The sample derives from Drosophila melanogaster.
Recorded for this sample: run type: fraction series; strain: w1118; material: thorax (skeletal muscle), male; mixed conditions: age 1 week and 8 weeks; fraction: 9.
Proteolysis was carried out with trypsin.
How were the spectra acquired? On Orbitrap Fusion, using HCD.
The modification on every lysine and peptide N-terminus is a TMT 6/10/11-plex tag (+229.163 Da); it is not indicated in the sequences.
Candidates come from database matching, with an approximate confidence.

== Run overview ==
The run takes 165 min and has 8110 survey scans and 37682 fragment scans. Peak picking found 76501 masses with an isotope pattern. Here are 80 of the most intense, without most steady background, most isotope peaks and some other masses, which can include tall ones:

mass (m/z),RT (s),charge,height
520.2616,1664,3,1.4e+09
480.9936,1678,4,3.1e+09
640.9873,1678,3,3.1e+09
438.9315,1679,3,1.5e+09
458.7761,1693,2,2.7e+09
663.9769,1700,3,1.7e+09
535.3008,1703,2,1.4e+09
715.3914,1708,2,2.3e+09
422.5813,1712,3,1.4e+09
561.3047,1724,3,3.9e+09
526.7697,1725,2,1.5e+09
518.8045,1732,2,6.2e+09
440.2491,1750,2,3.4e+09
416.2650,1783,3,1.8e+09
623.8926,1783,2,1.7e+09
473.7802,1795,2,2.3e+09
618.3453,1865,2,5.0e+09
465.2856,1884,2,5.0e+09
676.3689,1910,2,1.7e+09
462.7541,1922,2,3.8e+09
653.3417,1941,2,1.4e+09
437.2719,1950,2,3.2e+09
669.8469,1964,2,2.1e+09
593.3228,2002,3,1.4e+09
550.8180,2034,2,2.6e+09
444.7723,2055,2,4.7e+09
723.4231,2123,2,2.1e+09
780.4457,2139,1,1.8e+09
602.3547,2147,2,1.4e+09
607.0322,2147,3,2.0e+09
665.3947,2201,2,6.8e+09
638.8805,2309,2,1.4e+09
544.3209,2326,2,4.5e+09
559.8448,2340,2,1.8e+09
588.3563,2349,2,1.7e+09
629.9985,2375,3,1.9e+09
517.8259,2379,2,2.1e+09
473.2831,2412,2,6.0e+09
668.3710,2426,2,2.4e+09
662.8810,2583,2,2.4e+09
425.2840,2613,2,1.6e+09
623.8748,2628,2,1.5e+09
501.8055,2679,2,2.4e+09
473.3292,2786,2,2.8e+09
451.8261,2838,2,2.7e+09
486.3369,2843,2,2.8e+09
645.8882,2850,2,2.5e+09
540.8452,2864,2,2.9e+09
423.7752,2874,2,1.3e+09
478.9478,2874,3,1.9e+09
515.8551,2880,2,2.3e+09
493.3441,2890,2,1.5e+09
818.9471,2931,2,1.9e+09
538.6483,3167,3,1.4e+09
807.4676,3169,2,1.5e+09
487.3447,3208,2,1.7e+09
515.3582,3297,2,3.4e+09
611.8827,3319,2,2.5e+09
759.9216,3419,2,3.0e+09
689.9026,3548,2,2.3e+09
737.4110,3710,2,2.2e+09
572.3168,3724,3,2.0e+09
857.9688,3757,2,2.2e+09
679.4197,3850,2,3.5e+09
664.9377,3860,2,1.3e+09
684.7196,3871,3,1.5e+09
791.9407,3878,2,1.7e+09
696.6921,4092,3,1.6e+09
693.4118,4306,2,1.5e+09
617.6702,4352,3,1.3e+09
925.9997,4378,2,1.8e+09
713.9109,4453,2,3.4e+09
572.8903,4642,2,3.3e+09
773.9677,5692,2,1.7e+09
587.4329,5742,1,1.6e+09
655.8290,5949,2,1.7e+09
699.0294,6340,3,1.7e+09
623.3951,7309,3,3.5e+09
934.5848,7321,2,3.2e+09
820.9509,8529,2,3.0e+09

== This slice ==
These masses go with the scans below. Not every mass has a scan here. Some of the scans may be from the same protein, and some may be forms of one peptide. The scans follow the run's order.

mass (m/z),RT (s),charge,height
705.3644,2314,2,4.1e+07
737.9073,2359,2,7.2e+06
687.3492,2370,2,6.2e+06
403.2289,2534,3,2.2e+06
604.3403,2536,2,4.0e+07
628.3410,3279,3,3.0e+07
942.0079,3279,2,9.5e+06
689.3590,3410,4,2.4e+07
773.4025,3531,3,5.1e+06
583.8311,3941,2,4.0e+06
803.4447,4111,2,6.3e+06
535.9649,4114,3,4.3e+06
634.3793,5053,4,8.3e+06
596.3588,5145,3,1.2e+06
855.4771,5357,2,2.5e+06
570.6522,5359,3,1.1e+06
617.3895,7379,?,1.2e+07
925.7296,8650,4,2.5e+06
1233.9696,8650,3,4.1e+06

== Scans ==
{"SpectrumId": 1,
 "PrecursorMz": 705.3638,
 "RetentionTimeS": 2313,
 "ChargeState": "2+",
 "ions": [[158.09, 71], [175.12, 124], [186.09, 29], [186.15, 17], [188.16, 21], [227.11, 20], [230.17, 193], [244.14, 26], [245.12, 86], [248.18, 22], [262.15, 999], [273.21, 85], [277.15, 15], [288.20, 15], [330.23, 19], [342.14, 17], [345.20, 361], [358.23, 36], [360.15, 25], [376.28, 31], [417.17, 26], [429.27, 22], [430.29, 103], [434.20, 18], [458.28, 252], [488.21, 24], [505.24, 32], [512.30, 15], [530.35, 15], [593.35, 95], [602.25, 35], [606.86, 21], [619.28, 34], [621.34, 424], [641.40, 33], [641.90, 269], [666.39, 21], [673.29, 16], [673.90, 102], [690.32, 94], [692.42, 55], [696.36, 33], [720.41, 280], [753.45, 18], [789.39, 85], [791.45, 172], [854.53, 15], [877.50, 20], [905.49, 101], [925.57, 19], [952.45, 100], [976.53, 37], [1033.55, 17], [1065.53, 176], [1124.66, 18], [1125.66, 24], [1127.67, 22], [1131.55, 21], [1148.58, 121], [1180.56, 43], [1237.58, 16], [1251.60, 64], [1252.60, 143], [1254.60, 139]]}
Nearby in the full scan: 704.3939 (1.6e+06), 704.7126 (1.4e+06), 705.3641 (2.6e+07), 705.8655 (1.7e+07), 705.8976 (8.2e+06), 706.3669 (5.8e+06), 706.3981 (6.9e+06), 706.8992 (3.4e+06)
What each peak is: 262.15 = y2 | 621.34 = b3 | 345.20 = b1 | 720.41 = b4 | 458.28 = b2 | 230.17 = tag ion | 1065.53 = y10 | 791.45 = b5 | 175.12 = y1 | 1148.58 = b9 | 430.29 = a2 | 905.49 = b6 | 952.45 = y9 | 593.35 = a3 | 690.32 = y7 | 245.12 = y2-17 | 789.39 = y8 | 158.09 = y1-17 | 692.42 = a4 | 976.53 = b7 | 602.25 = y6-17 | 619.28 = y6 | 696.36 = p-18(2+) | 505.24 = y5 | 186.09 = internal-AN | 417.17 = y4-17 | 244.14 = y2-18 | 360.15 = y3-17 | 488.21 = y5-17 | 1131.55 = b9-17 | 877.50 = a6 | 434.20 = y4 | 1033.55 = b8 | 673.29 = y7-17 | 277.15 = internal-LY
Putative IDs: {"DLYVANAGDSR": "99%"}

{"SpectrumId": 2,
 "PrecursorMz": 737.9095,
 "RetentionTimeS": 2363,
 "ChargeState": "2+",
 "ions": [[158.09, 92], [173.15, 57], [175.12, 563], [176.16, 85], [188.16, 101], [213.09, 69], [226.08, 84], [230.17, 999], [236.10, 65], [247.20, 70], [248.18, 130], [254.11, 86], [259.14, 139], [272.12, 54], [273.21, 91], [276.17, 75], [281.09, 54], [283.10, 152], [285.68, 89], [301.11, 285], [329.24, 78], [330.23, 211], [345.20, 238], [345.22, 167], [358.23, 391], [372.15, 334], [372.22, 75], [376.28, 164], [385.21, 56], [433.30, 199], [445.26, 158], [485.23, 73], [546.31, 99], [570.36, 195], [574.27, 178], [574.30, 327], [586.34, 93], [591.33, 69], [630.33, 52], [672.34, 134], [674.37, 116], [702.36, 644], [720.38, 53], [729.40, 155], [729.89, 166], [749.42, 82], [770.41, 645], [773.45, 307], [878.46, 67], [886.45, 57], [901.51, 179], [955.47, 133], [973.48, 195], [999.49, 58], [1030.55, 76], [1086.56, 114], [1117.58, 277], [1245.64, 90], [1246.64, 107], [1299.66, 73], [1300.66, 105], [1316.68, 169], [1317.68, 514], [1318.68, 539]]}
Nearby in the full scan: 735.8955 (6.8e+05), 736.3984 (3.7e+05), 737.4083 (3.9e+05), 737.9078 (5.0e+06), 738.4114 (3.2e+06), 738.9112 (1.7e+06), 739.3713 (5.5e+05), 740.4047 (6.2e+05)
What each peak is: 230.17 = tag ion | 702.36 = b4 | 175.12 = y1 | 358.23 = b1 | 574.30 = b3 | 773.45 = y7 | 1117.58 = y10 | 330.23 = a1 | 973.48 = b7 | 901.51 = y8 | 729.89 = p-17(2+) M+1 | 445.26 = b2 | 729.40 = p-17(2+) | 259.14 = y2-17 | 955.47 = b7-18 | 674.37 = a4 | 1086.56 = b8 | 546.31 = a3 | 158.09 = y1-17 | 254.11 = internal-PSS-18 | 1030.55 = y9 | 276.17 = y2 | 372.22 = y3-17 | 886.45 = b6 | 385.21 = internal-PSSL | 272.12 = internal-PSS
Putative IDs: {"QSEQPSSLLTR": "99%"}

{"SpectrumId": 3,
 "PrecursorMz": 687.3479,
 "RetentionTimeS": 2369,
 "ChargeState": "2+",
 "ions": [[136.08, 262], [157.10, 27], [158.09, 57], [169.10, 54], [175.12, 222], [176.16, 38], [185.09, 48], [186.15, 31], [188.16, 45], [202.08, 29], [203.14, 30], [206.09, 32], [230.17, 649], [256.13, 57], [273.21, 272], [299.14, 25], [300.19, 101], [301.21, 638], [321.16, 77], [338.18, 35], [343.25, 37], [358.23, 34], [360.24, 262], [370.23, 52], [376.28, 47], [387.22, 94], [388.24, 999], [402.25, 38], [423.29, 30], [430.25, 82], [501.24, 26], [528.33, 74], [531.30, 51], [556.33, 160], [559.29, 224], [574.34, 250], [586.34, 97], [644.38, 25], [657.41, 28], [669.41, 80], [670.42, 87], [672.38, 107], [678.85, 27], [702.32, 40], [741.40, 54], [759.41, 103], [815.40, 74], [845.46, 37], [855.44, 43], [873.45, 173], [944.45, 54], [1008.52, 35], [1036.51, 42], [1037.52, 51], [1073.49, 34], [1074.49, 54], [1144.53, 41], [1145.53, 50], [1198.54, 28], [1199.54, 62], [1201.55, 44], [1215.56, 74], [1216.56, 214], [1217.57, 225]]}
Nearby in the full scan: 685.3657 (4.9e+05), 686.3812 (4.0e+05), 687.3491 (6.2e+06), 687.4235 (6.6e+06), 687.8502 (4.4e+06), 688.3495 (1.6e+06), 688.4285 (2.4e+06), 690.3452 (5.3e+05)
What each peak is: 230.17 = tag ion | 301.21 = b1 | 273.21 = a1 | 136.08 = Y immonium | 559.29 = b3 | 175.12 = y1 | 873.45 = b6 | 672.38 = b4 | 759.41 = b5 | 430.25 = b2 | 321.16 = y2-17 | 815.40 = y6 | 158.09 = y1-17 | 944.45 = y7 | 741.40 = b5-18 | 531.30 = a3 | 1037.52 = b7 M+1 | 855.44 = b6-18 | 1036.51 = b7 | 702.32 = y5 | 402.25 = a2 | 845.46 = a6 | 338.18 = y2 | 1008.52 = a7 | 1073.49 = y8 | 501.24 = y3 | 644.38 = a4
Putative IDs: {"AEEISNYYR": "99%"}

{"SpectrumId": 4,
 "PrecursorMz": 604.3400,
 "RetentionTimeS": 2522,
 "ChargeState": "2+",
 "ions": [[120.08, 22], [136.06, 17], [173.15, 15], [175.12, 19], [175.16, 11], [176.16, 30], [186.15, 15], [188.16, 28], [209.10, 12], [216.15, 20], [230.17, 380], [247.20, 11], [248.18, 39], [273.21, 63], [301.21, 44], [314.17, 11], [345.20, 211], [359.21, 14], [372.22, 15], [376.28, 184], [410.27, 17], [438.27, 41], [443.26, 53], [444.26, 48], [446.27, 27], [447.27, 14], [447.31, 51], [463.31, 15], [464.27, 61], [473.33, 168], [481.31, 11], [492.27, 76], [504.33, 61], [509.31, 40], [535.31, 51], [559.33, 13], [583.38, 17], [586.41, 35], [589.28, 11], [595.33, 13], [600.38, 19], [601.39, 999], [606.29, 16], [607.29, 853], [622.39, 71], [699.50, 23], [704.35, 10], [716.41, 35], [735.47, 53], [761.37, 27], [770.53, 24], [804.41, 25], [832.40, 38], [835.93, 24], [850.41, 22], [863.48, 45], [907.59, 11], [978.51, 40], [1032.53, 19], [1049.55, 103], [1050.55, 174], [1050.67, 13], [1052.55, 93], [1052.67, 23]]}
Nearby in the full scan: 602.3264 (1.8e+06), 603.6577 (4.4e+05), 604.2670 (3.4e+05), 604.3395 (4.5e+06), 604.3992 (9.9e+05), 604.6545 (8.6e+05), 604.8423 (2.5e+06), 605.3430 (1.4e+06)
What each peak is: 601.39 = y4 | 607.29 = b3 | 230.17 = tag ion | 345.20 = b1 | 376.28 = y1 | 492.27 = b2 | 504.33 = y3 | 464.27 = a2 | 447.31 = y2 | 863.48 = y6 | 832.40 = b6 | 716.41 = y5 | 761.37 = b5 | 804.41 = a6 | 120.08 = F immonium | 583.38 = y4-18 | 595.33 = p-18(2+) | 589.28 = b3-18 | 704.35 = b4
Putative IDs: {"DFDPGAK": "99%"}

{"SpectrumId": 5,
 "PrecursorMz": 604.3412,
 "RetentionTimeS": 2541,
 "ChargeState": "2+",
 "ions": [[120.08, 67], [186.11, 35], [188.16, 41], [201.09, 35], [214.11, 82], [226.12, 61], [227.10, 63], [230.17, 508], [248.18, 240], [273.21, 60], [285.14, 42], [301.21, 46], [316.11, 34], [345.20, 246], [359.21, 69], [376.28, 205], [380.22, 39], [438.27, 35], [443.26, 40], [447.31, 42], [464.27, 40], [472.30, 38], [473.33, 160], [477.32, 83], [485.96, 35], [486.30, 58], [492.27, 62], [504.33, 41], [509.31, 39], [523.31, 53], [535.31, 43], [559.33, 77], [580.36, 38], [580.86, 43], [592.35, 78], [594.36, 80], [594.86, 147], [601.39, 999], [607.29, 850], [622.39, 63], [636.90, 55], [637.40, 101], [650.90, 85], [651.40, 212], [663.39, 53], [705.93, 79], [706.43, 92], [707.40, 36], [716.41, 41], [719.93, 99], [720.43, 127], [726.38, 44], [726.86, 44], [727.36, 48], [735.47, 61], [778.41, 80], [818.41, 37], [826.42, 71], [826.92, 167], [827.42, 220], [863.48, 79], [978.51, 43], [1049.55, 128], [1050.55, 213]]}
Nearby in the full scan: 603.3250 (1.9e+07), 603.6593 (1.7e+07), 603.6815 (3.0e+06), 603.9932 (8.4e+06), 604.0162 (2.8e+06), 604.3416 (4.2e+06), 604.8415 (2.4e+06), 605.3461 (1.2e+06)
The same precursor as scan 4 and at about the same time. The peaks in common include that scan's b2, b3, y1, y2, y3, y4, y5 and y6.
What each peak is: 601.39 = y4 | 607.29 = b3 | 230.17 = tag ion | 345.20 = b1 | 376.28 = y1 | 863.48 = y6 | 120.08 = F immonium | 492.27 = b2 | 226.12 = internal-PGA | 447.31 = y2 | 716.41 = y5 | 504.33 = y3 | 464.27 = a2
Putative IDs: {"DFDPGAK": "99%"}

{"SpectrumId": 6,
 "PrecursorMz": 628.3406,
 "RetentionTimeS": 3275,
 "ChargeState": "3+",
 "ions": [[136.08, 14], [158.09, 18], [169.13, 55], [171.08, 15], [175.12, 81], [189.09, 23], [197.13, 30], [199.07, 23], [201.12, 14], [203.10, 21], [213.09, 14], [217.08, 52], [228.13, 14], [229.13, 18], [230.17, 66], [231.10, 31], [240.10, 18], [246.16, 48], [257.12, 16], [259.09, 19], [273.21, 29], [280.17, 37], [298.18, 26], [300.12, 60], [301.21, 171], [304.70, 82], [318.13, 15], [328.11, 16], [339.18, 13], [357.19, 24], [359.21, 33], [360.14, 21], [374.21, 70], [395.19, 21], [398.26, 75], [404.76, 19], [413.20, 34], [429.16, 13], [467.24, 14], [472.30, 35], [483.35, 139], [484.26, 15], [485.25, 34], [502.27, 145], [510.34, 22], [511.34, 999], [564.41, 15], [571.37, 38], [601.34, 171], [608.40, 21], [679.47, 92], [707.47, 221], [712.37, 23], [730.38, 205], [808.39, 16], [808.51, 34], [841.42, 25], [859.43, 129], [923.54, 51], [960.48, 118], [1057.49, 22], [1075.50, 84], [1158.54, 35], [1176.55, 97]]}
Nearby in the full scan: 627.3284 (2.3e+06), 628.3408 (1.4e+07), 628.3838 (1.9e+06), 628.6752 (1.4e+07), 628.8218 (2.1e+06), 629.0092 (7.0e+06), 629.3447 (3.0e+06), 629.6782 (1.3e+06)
What each peak is: 511.34 = b3 | 707.47 = b5 | 730.38 = y6 | 301.21 = b1 | 601.34 = y5 | 502.27 = y4 | 483.35 = a3 | 859.43 = y7 | 960.48 = y8 | 1176.55 = y10 | 679.47 = a5 | 1075.50 = y9 | 175.12 = y1 | 398.26 = b2 | 374.21 = y3 | 230.17 = tag ion | 300.12 = internal-TDT-18 | 169.13 = internal-PV-28 | 217.08 = internal-TD | 923.54 = b7 | 246.16 = y2 | 280.17 = internal-PVT-18 | 1158.54 = y10-18 | 808.51 = b6 | 413.20 = internal-PVTD | 485.25 = y4-17 | 231.10 = internal-TE | 197.13 = internal-PV | 273.21 = a1 | 298.18 = internal-PVT | 841.42 = y7-18 | 357.19 = y3-17 | 189.09 = internal-TD-28 | 199.07 = internal-TD-18 | 712.37 = y6-18 | 1057.49 = y9-18 | 203.10 = internal-TE-28 | 608.40 = b4 | 360.14 = internal-TEE | 259.09 = internal-EE | 158.09 = y1-17 | 229.13 = y2-17 | 257.12 = internal-QQ | 318.13 = internal-TDT | 484.26 = y4-18 | 213.09 = internal-TE-18 | 228.13 = internal-VQ | 201.12 = internal-VT
Putative IDs: {"APLPVTDTEEVQQAR": "99%"}

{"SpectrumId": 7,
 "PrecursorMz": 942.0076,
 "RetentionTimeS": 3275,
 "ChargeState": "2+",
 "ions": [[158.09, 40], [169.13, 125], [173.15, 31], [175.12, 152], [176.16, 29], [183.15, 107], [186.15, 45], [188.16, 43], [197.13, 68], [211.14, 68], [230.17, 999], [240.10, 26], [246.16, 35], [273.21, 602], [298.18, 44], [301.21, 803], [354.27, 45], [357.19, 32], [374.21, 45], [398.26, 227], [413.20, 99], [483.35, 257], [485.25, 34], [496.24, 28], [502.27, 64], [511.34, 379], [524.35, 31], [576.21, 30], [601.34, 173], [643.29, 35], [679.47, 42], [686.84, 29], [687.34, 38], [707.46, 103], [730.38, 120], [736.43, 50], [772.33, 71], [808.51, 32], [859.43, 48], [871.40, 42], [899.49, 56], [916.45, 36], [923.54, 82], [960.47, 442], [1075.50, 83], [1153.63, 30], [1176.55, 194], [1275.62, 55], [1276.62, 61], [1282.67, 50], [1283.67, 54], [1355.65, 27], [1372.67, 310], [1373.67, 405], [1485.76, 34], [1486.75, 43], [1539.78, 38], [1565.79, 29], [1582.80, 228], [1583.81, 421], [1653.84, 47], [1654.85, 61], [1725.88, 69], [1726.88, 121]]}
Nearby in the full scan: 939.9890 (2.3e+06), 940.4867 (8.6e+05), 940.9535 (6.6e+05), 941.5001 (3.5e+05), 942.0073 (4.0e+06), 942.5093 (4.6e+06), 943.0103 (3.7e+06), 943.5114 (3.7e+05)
The same neutral mass as scan 6, at another charge and at about the same time. Recurring here: that scan's y3, y4, y5, y6, y7, y8, y9 and y10.
What each peak is: 230.17 = tag ion | 301.21 = b1 | 273.21 = a1 | 960.47 = y8 | 1583.81 = y14 M+1 | 1373.67 = y12 M+1 | 511.34 = b3 | 1372.67 = y12 | 483.35 = a3 | 1582.80 = y14 | 398.26 = b2 | 1176.55 = y10 | 601.34 = y5 | 175.12 = y1 | 169.13 = internal-PV-28 | 730.38 = y6 | 183.15 = internal-PL-28 | 707.46 = b5 | 413.20 = internal-PVTD | 1075.50 = y9 | 923.54 = b7 | 211.14 = internal-PL | 197.13 = internal-PV | 502.27 = y4 | 1276.62 = y11 M+1 | 1275.62 = y11 | 1283.67 = b10 M+1 | 1282.67 = b10 | 859.43 = y7 | 374.21 = y3 | 298.18 = internal-PVT | 1486.75 = y13 M+1 | 679.47 = a5 | 158.09 = y1-17 | 687.34 = y12(2+) M+1 | 246.16 = y2 | 643.29 = internal-PVTDTE | 1485.76 = y13 | 485.25 = y4-17 | 808.51 = b6 | 357.19 = y3-17 | 1153.63 = b9 | 686.84 = y12(2+) | 1565.79 = y14-17 | 1355.65 = y12-17
Putative IDs: {"APLPVTDTEEVQQAR": "99%"}

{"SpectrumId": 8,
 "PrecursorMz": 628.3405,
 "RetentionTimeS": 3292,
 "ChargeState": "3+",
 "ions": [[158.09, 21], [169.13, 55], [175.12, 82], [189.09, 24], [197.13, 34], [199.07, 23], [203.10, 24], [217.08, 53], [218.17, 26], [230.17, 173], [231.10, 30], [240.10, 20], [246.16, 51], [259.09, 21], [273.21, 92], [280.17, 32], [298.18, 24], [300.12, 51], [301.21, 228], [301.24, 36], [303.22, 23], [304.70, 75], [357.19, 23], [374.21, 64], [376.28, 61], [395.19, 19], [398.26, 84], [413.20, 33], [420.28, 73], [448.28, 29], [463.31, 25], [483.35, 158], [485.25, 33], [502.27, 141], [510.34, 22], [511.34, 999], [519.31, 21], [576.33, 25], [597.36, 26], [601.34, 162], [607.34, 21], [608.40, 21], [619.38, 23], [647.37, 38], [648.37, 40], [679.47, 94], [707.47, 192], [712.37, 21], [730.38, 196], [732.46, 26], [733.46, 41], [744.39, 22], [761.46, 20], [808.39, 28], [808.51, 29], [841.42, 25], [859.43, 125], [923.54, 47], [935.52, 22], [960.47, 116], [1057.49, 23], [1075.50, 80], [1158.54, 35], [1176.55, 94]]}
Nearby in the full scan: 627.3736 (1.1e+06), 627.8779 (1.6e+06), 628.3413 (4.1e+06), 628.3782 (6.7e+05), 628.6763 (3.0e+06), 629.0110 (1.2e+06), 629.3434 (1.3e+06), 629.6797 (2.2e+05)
Same precursor as scan 6 and at about the same time. Recurring here: that scan's y3, y4, y5, y6, y7, y8, y9 and y10.
What each peak is: 511.34 = b3 | 301.21 = b1 | 730.38 = y6 | 707.47 = b5 | 230.17 = tag ion | 601.34 = y5 | 483.35 = a3 | 502.27 = y4 | 859.43 = y7 | 960.47 = y8 | 679.47 = a5 | 1176.55 = y10 | 273.21 = a1 | 398.26 = b2 | 175.12 = y1 | 1075.50 = y9 | 374.21 = y3 | 169.13 = internal-PV-28 | 217.08 = internal-TD | 246.16 = y2 | 923.54 = b7 | 1158.54 = y10-18 | 197.13 = internal-PV | 485.25 = y4-17 | 413.20 = internal-PVTD | 280.17 = internal-PVT-18 | 231.10 = internal-TE | 808.51 = b6 | 841.42 = y7-18 | 189.09 = internal-TD-28 | 203.10 = internal-TE-28 | 298.18 = internal-PVT | 357.19 = y3-17 | 199.07 = internal-TD-18 | 1057.49 = y9-18 | 712.37 = y6-18 | 158.09 = y1-17 | 608.40 = b4 | 259.09 = internal-EE
Putative IDs: {"APLPVTDTEEVQQAR": "99%"}

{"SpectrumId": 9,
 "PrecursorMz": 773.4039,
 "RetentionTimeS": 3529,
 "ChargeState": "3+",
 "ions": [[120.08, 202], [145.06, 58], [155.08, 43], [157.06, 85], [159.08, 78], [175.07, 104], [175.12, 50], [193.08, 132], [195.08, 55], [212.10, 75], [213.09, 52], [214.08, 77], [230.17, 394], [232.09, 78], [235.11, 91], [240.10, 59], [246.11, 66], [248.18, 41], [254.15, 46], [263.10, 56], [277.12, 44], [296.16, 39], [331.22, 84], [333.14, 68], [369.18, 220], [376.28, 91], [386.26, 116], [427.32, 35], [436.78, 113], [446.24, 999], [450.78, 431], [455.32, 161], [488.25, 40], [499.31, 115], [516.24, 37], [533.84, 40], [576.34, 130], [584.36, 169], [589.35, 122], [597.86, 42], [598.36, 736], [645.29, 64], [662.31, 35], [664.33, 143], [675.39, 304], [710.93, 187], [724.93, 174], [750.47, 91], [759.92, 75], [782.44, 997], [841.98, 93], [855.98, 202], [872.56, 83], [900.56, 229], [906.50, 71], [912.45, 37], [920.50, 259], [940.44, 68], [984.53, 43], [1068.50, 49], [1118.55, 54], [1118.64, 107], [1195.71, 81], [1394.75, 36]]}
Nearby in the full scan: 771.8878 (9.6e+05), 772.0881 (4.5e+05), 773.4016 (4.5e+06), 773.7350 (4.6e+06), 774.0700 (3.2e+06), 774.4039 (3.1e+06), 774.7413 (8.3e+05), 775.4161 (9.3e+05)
What each peak is: 446.24 = b2 | 782.44 = b11(2+) | 598.36 = b7(2+) | 450.78 = b4(2+) | 230.17 = tag ion | 675.39 = b9(2+) | 920.50 = b13(2+) | 900.56 = b4 | 369.18 = internal-PGVD | 855.98 = b12(2+) | 120.08 = F immonium | 724.93 = b10(2+) | 455.32 = internal-PK | 193.08 = y2 | 589.35 = b7-18(2+) | 499.31 = b5(2+) | 175.07 = y2-18 | 235.11 = internal-DF-28 | 750.47 = internal-PKPPT | 331.22 = b1 | 872.56 = a4 | 1195.71 = b7 | 232.09 = y3-18 | 159.08 = internal-TG | 333.14 = y4-18 | 246.11 = internal-TGS | 645.29 = internal-PGVDFE | 145.06 = internal-GS | 263.10 = internal-DF | 213.09 = internal-DP | 254.15 = internal-PGV | 277.12 = internal-FE | 155.08 = internal-PG | 984.53 = b14(2+) | 296.16 = internal-PPT | 516.24 = internal-PGVDF | 427.32 = internal-PK-28
Putative IDs: {"TDPKPPTPGVDFEQTGSS": "99%"}

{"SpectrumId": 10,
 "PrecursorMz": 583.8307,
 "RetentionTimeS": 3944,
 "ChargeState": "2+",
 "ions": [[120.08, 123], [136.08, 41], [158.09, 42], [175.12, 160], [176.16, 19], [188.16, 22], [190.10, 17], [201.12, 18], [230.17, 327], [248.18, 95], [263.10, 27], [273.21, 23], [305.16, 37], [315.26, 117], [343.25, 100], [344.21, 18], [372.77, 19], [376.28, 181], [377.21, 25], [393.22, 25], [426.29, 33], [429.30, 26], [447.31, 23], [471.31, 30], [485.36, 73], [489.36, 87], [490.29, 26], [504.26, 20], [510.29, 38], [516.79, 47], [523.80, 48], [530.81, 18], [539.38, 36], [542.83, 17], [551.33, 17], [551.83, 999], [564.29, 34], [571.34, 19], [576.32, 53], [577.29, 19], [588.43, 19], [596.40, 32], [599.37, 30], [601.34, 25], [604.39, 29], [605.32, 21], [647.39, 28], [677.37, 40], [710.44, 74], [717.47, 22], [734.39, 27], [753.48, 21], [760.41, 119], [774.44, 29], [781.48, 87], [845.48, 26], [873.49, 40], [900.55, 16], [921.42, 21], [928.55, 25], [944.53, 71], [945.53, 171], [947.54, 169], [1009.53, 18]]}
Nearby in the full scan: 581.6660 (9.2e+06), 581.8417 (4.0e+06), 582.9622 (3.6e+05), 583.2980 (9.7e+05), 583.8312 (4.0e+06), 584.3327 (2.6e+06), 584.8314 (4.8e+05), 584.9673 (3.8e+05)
What each peak is: 551.83 = p-64(2+) | 230.17 = tag ion | 175.12 = y1 | 120.08 = F immonium | 760.41 = y7-64 | 315.26 = a1 | 343.25 = b1 | 781.48 = b6-64 | 710.44 = b5-64 | 158.09 = y1-17 | 677.37 = y6 | 305.16 = y2-17 | 539.38 = b3-64 | 564.29 = y5 | 426.29 = b2-64 | 596.40 = b4-64 | 774.44 = b5 | 490.29 = b2 | 845.48 = b6 | 928.55 = b7-64 | 393.22 = y3
Putative IDs: {"LM[+15.9949]IGNAFR": "99%"}

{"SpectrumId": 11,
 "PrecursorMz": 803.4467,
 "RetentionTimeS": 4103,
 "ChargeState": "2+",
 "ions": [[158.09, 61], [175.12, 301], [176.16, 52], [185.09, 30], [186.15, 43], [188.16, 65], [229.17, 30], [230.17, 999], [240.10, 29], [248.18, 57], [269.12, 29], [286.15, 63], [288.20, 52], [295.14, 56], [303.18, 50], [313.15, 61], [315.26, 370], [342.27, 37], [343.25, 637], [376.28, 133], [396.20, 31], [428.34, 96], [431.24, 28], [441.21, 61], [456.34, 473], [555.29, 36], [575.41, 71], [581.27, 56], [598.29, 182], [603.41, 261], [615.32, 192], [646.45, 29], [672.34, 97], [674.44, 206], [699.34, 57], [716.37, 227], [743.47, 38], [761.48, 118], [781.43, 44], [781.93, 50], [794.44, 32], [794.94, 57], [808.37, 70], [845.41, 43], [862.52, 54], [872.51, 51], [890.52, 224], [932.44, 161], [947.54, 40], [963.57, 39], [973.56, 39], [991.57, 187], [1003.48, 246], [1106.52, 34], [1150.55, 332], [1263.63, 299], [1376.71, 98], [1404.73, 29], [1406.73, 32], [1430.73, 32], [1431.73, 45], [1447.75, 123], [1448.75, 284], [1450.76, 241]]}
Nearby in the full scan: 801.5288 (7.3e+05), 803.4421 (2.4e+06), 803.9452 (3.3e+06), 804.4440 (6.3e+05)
What each peak is: 230.17 = tag ion | 343.25 = b1 | 456.34 = b2 | 315.26 = a1 | 1150.55 = y10 | 175.12 = y1 | 1263.63 = y11 | 603.41 = b3 | 1003.48 = y9 | 716.37 = y6 | 890.52 = b6 | 674.44 = b4 | 615.32 = y5 | 991.57 = b7 | 598.29 = y5-17 | 932.44 = y8 | 761.48 = b5 | 428.34 = a2 | 575.41 = a3 | 286.15 = y2-17 | 158.09 = y1-17 | 441.21 = internal-PSQQ | 313.15 = internal-PSQ | 794.94 = p-17(2+) | 699.34 = y6-17 | 295.14 = internal-PSQ-18 | 862.52 = a6 | 872.51 = b6-18 | 303.18 = y2 | 845.41 = y7 | 963.57 = a7 | 973.56 = b7-18 | 743.47 = b5-18 | 794.44 = p-18(2+) | 185.09 = internal-PS | 646.45 = a4 | 431.24 = y3
Putative IDs: {"LLFASETPSQQR": "99%"}

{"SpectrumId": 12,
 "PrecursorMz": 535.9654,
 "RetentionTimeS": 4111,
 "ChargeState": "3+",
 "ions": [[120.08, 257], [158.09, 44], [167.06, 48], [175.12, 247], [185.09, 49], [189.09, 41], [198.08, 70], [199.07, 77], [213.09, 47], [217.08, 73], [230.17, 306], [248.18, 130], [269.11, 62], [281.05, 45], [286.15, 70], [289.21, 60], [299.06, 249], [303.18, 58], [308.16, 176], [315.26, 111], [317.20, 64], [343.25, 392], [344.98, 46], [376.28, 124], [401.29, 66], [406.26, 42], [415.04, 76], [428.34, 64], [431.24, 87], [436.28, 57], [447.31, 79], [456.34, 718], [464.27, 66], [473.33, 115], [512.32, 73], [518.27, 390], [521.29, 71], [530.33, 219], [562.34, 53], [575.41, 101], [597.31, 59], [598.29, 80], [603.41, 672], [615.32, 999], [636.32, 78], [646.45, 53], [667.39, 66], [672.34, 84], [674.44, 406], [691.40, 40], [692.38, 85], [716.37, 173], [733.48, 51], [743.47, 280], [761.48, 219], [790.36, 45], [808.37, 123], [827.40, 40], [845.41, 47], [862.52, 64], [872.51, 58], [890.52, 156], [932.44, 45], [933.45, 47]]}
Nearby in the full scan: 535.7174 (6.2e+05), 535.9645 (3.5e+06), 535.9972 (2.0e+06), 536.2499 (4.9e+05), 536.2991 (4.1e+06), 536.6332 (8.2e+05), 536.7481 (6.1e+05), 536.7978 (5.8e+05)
Same neutral mass as scan 11, at another charge and at about the same time. The peaks in common include that scan's b6, y1, y2, y3, y5, y6, y7 and y8.
What each peak is: 615.32 = y5 | 456.34 = b2 | 603.41 = b3 | 674.44 = b4 | 343.25 = b1 | 518.27 = y4 | 230.17 = tag ion | 743.47 = b5-18 | 120.08 = F immonium | 175.12 = y1 | 761.48 = b5 | 308.16 = y5(2+) | 716.37 = y6 | 890.52 = b6 | 315.26 = a1 | 575.41 = a3 | 431.24 = y3 | 598.29 = y5-17 | 199.07 = internal-SE-18 | 217.08 = internal-SE | 286.15 = y2-17 | 862.52 = a6 | 428.34 = a2 | 597.31 = y5-18 | 303.18 = y2 | 872.51 = b6-18 | 646.45 = a4 | 733.48 = a5 | 185.09 = internal-PS | 933.45 = y8 M+1 | 845.41 = y7 | 932.44 = y8 | 158.09 = y1-17 | 189.09 = internal-SE-28 | 827.40 = y7-18
Putative IDs: {"LLFASETPSQQR": "99%"}

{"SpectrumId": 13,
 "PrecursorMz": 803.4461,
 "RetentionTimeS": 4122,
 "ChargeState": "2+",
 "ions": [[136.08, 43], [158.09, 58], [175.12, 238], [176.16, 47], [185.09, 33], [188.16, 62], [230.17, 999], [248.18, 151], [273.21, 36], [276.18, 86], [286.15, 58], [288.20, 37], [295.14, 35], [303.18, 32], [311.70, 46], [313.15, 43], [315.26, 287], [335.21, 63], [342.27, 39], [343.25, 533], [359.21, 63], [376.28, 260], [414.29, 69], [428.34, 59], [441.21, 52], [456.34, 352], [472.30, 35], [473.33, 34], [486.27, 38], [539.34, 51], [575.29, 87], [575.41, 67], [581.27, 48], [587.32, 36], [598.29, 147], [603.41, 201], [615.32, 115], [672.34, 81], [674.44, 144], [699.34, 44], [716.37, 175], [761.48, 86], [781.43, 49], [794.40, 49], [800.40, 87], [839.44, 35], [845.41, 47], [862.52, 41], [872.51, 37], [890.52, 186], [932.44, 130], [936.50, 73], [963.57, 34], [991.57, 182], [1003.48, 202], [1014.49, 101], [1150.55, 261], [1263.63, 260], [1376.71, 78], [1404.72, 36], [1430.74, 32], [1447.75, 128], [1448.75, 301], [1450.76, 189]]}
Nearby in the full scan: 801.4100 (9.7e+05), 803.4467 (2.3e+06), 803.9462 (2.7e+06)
Same precursor as scan 11 and at about the same time. The peaks in common include scan 11's y2, y5, y6, y7, y8, y9, y10 and y11.
What each peak is: 230.17 = tag ion | 343.25 = b1 | 456.34 = b2 | 315.26 = a1 | 1150.55 = y10 | 1263.63 = y11 | 175.12 = y1 | 1003.48 = y9 | 603.41 = b3 | 890.52 = b6 | 991.57 = b7 | 716.37 = y6 | 598.29 = y5-17 | 674.44 = b4 | 932.44 = y8 | 615.32 = y5 | 761.48 = b5 | 575.41 = a3 | 428.34 = a2 | 286.15 = y2-17 | 158.09 = y1-17 | 441.21 = internal-PSQQ | 845.41 = y7 | 699.34 = y6-17 | 313.15 = internal-PSQ | 862.52 = a6 | 872.51 = b6-18 | 295.14 = internal-PSQ-18 | 963.57 = a7 | 185.09 = internal-PS | 303.18 = y2
Putative IDs: {"LLFASETPSQQR": "99%"}

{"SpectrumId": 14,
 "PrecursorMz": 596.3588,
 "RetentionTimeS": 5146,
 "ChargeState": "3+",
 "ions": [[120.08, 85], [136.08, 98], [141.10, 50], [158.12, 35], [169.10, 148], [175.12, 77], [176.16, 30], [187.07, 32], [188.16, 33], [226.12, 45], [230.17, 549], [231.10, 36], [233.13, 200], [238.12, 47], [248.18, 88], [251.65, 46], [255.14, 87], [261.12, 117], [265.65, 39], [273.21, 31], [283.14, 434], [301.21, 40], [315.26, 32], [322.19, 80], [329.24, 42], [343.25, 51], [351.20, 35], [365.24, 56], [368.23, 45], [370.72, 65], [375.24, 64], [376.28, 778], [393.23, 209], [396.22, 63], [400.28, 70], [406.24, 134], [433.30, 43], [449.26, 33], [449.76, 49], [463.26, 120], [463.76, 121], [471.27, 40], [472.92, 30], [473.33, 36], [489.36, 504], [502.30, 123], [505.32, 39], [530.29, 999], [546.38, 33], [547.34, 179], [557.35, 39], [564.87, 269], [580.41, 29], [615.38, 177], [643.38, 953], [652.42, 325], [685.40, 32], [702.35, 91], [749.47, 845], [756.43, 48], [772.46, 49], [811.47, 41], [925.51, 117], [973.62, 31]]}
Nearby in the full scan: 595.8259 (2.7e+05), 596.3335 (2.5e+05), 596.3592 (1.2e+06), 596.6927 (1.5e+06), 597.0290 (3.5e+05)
What each peak is: 530.29 = b2 | 643.38 = b3 | 749.47 = y4 | 376.28 = y1 | 230.17 = tag ion | 489.36 = y2 | 283.14 = internal-PAN | 652.42 = y3 | 393.23 = b1 | 233.13 = internal-PY-28 | 615.38 = a3 | 169.10 = internal-PA | 406.24 = b5(2+) | 502.30 = a2 | 463.76 = b6(2+) M+1 | 463.26 = b6(2+) | 925.51 = b6 | 261.12 = internal-PY | 136.08 = Y immonium | 322.19 = b3(2+) | 370.72 = b4(2+) | 375.24 = y4(2+) | 396.22 = internal-IPAN | 365.24 = a1 | 141.10 = internal-PA-28 | 811.47 = b5 | 265.65 = b2(2+)
Putative IDs: {"YHIPANIPYIK": "99%"}

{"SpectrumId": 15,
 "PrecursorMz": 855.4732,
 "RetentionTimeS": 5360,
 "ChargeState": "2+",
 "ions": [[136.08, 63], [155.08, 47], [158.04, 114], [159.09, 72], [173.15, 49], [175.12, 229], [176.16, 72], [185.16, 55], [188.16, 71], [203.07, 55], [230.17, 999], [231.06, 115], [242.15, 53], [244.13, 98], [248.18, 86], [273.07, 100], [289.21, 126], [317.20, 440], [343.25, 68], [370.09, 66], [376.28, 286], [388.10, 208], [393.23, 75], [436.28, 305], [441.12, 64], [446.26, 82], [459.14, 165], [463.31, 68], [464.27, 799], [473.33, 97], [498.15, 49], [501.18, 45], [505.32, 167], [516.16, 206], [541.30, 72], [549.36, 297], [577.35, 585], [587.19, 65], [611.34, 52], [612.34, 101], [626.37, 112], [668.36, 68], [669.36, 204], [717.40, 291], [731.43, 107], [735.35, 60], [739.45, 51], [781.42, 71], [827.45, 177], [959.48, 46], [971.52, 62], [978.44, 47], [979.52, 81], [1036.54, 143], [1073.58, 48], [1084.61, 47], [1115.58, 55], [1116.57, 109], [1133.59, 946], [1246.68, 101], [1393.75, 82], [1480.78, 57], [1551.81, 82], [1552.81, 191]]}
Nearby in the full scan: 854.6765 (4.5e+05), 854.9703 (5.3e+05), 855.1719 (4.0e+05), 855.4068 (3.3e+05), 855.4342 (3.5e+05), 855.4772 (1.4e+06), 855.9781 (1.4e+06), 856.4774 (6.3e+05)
What each peak is: 230.17 = tag ion | 1133.59 = y11 | 464.27 = b2 | 577.35 = b3 | 317.20 = b1 | 436.28 = a2 | 549.36 = a3 | 175.12 = y1 | 1036.54 = y10 | 289.21 = a1 | 1116.57 = y11-17 | 731.43 = b5 | 1246.68 = y12 | 446.26 = b2-18 | 1393.75 = y13 | 979.52 = y9 | 781.42 = y7 | 136.08 = Y immonium | 1115.58 = y11-18 | 1073.58 = b9 | 155.08 = internal-PG
Putative IDs: {"SFLPGPTGSLSYVR": "99%"}

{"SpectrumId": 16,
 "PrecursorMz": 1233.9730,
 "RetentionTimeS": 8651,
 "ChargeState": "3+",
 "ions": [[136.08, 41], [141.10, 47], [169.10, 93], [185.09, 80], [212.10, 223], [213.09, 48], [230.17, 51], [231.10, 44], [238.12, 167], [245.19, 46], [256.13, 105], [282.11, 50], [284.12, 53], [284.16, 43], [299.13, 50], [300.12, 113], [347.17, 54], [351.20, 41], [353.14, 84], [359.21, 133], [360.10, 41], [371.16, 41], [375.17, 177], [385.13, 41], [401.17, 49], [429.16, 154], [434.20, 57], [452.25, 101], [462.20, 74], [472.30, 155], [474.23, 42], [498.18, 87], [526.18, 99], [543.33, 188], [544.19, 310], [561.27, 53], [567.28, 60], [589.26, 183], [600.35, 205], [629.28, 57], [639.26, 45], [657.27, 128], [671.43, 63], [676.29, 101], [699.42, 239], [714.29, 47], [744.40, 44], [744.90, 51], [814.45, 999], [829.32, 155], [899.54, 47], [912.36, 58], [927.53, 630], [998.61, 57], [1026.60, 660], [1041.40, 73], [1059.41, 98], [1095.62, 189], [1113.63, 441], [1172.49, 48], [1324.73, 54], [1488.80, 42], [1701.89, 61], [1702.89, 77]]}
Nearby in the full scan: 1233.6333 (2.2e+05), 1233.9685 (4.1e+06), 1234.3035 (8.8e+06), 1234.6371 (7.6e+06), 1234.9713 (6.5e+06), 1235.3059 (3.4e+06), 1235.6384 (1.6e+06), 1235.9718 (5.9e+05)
What each peak is: 814.45 = b6 | 1026.60 = b8 | 927.53 = b7 | 1113.63 = b9 | 544.19 = internal-PSDED | 699.42 = b5 | 212.10 = internal-PN | 600.35 = b4 | 1095.62 = b9-18 | 543.33 = b3 | 589.26 = internal-PNYVD | 375.17 = internal-PNY | 238.12 = internal-PAS-18 | 472.30 = b2 | 429.16 = internal-PSDE | 359.21 = b1 | 657.27 = internal-PSDEDL | 300.12 = internal-PSD | 256.13 = internal-PAS | 169.10 = internal-PA | 185.09 = internal-SP | 1702.89 = b14 M+1 | 462.20 = internal-SPNY | 671.43 = a5 | 1701.89 = b14 | 998.61 = a8 | 1324.73 = b11 | 284.12 = internal-DPA | 230.17 = tag ion | 282.11 = internal-PSD-18 | 299.13 = internal-SPN | 401.17 = internal-DLGD | 213.09 = internal-DP | 899.54 = a7 | 141.10 = internal-PA-28 | 245.19 = y2 | 231.10 = internal-TE | 284.16 = internal-VSP | 474.23 = internal-PNYV | 360.10 = internal-DED | 136.08 = Y immonium | 371.16 = internal-DPAS
Putative IDs: {"ELAGVDLVSPNYVDPASITLPSDEDLGDTEIII": "90%"}

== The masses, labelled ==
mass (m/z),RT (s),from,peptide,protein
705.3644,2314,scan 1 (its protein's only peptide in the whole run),DLYVANAGDSR,CG10417 (rests on one peptide)
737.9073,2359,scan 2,QSEQPSSLLTR,brun
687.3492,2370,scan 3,AEEISNYYR,brun
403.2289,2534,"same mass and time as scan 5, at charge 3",DFDPGAK,Ance-3
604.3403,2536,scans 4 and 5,DFDPGAK,Ance-3
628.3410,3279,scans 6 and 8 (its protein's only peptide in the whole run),APLPVTDTEEVQQAR,Cpr72Ec (rests on one peptide)
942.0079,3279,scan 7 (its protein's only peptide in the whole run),APLPVTDTEEVQQAR,Cpr72Ec (rests on one peptide)
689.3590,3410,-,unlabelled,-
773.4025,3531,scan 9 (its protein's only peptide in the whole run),TDPKPPTPGVDFEQTGSS,E3 ubiquitin-protein ligase PPP1R11 (Q7JYN8) (rests on one peptide)
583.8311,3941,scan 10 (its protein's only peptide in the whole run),LM[+15.9949]IGNAFR,ND-MWFE (rests on one peptide)
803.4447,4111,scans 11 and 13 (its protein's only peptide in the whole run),LLFASETPSQQR,mino (rests on one peptide)
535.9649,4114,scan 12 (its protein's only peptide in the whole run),LLFASETPSQQR,mino (rests on one peptide)
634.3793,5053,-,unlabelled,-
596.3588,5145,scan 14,YHIPANIPYIK,Ance-3
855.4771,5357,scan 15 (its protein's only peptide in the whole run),SFLPGPTGSLSYVR,GH05177p (Q9W302) (rests on one peptide)
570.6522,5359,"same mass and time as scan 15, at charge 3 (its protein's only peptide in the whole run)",SFLPGPTGSLSYVR,GH05177p (Q9W302) (rests on one peptide)
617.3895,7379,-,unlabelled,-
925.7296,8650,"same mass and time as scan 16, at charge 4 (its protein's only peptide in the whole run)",ELAGVDLVSPNYVDPASITLPSDEDLGDTEIII,NP15.6 (rests on one peptide)
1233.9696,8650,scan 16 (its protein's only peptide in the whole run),ELAGVDLVSPNYVDPASITLPSDEDLGDTEIII,NP15.6 (rests on one peptide)

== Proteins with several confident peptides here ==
- Scans 2 and 3: 2 peptides of Protein brunelleschi (brun, Q9VIL0). These scans cover residues 418-426 and 1270-1280 of its 1320 residues.
- Scans 4, 5 and 14: 2 peptides of Angiotensin-converting enzyme (Ance-3, Q8SXX2). These scans cover residues 676-693 of its 844 residues.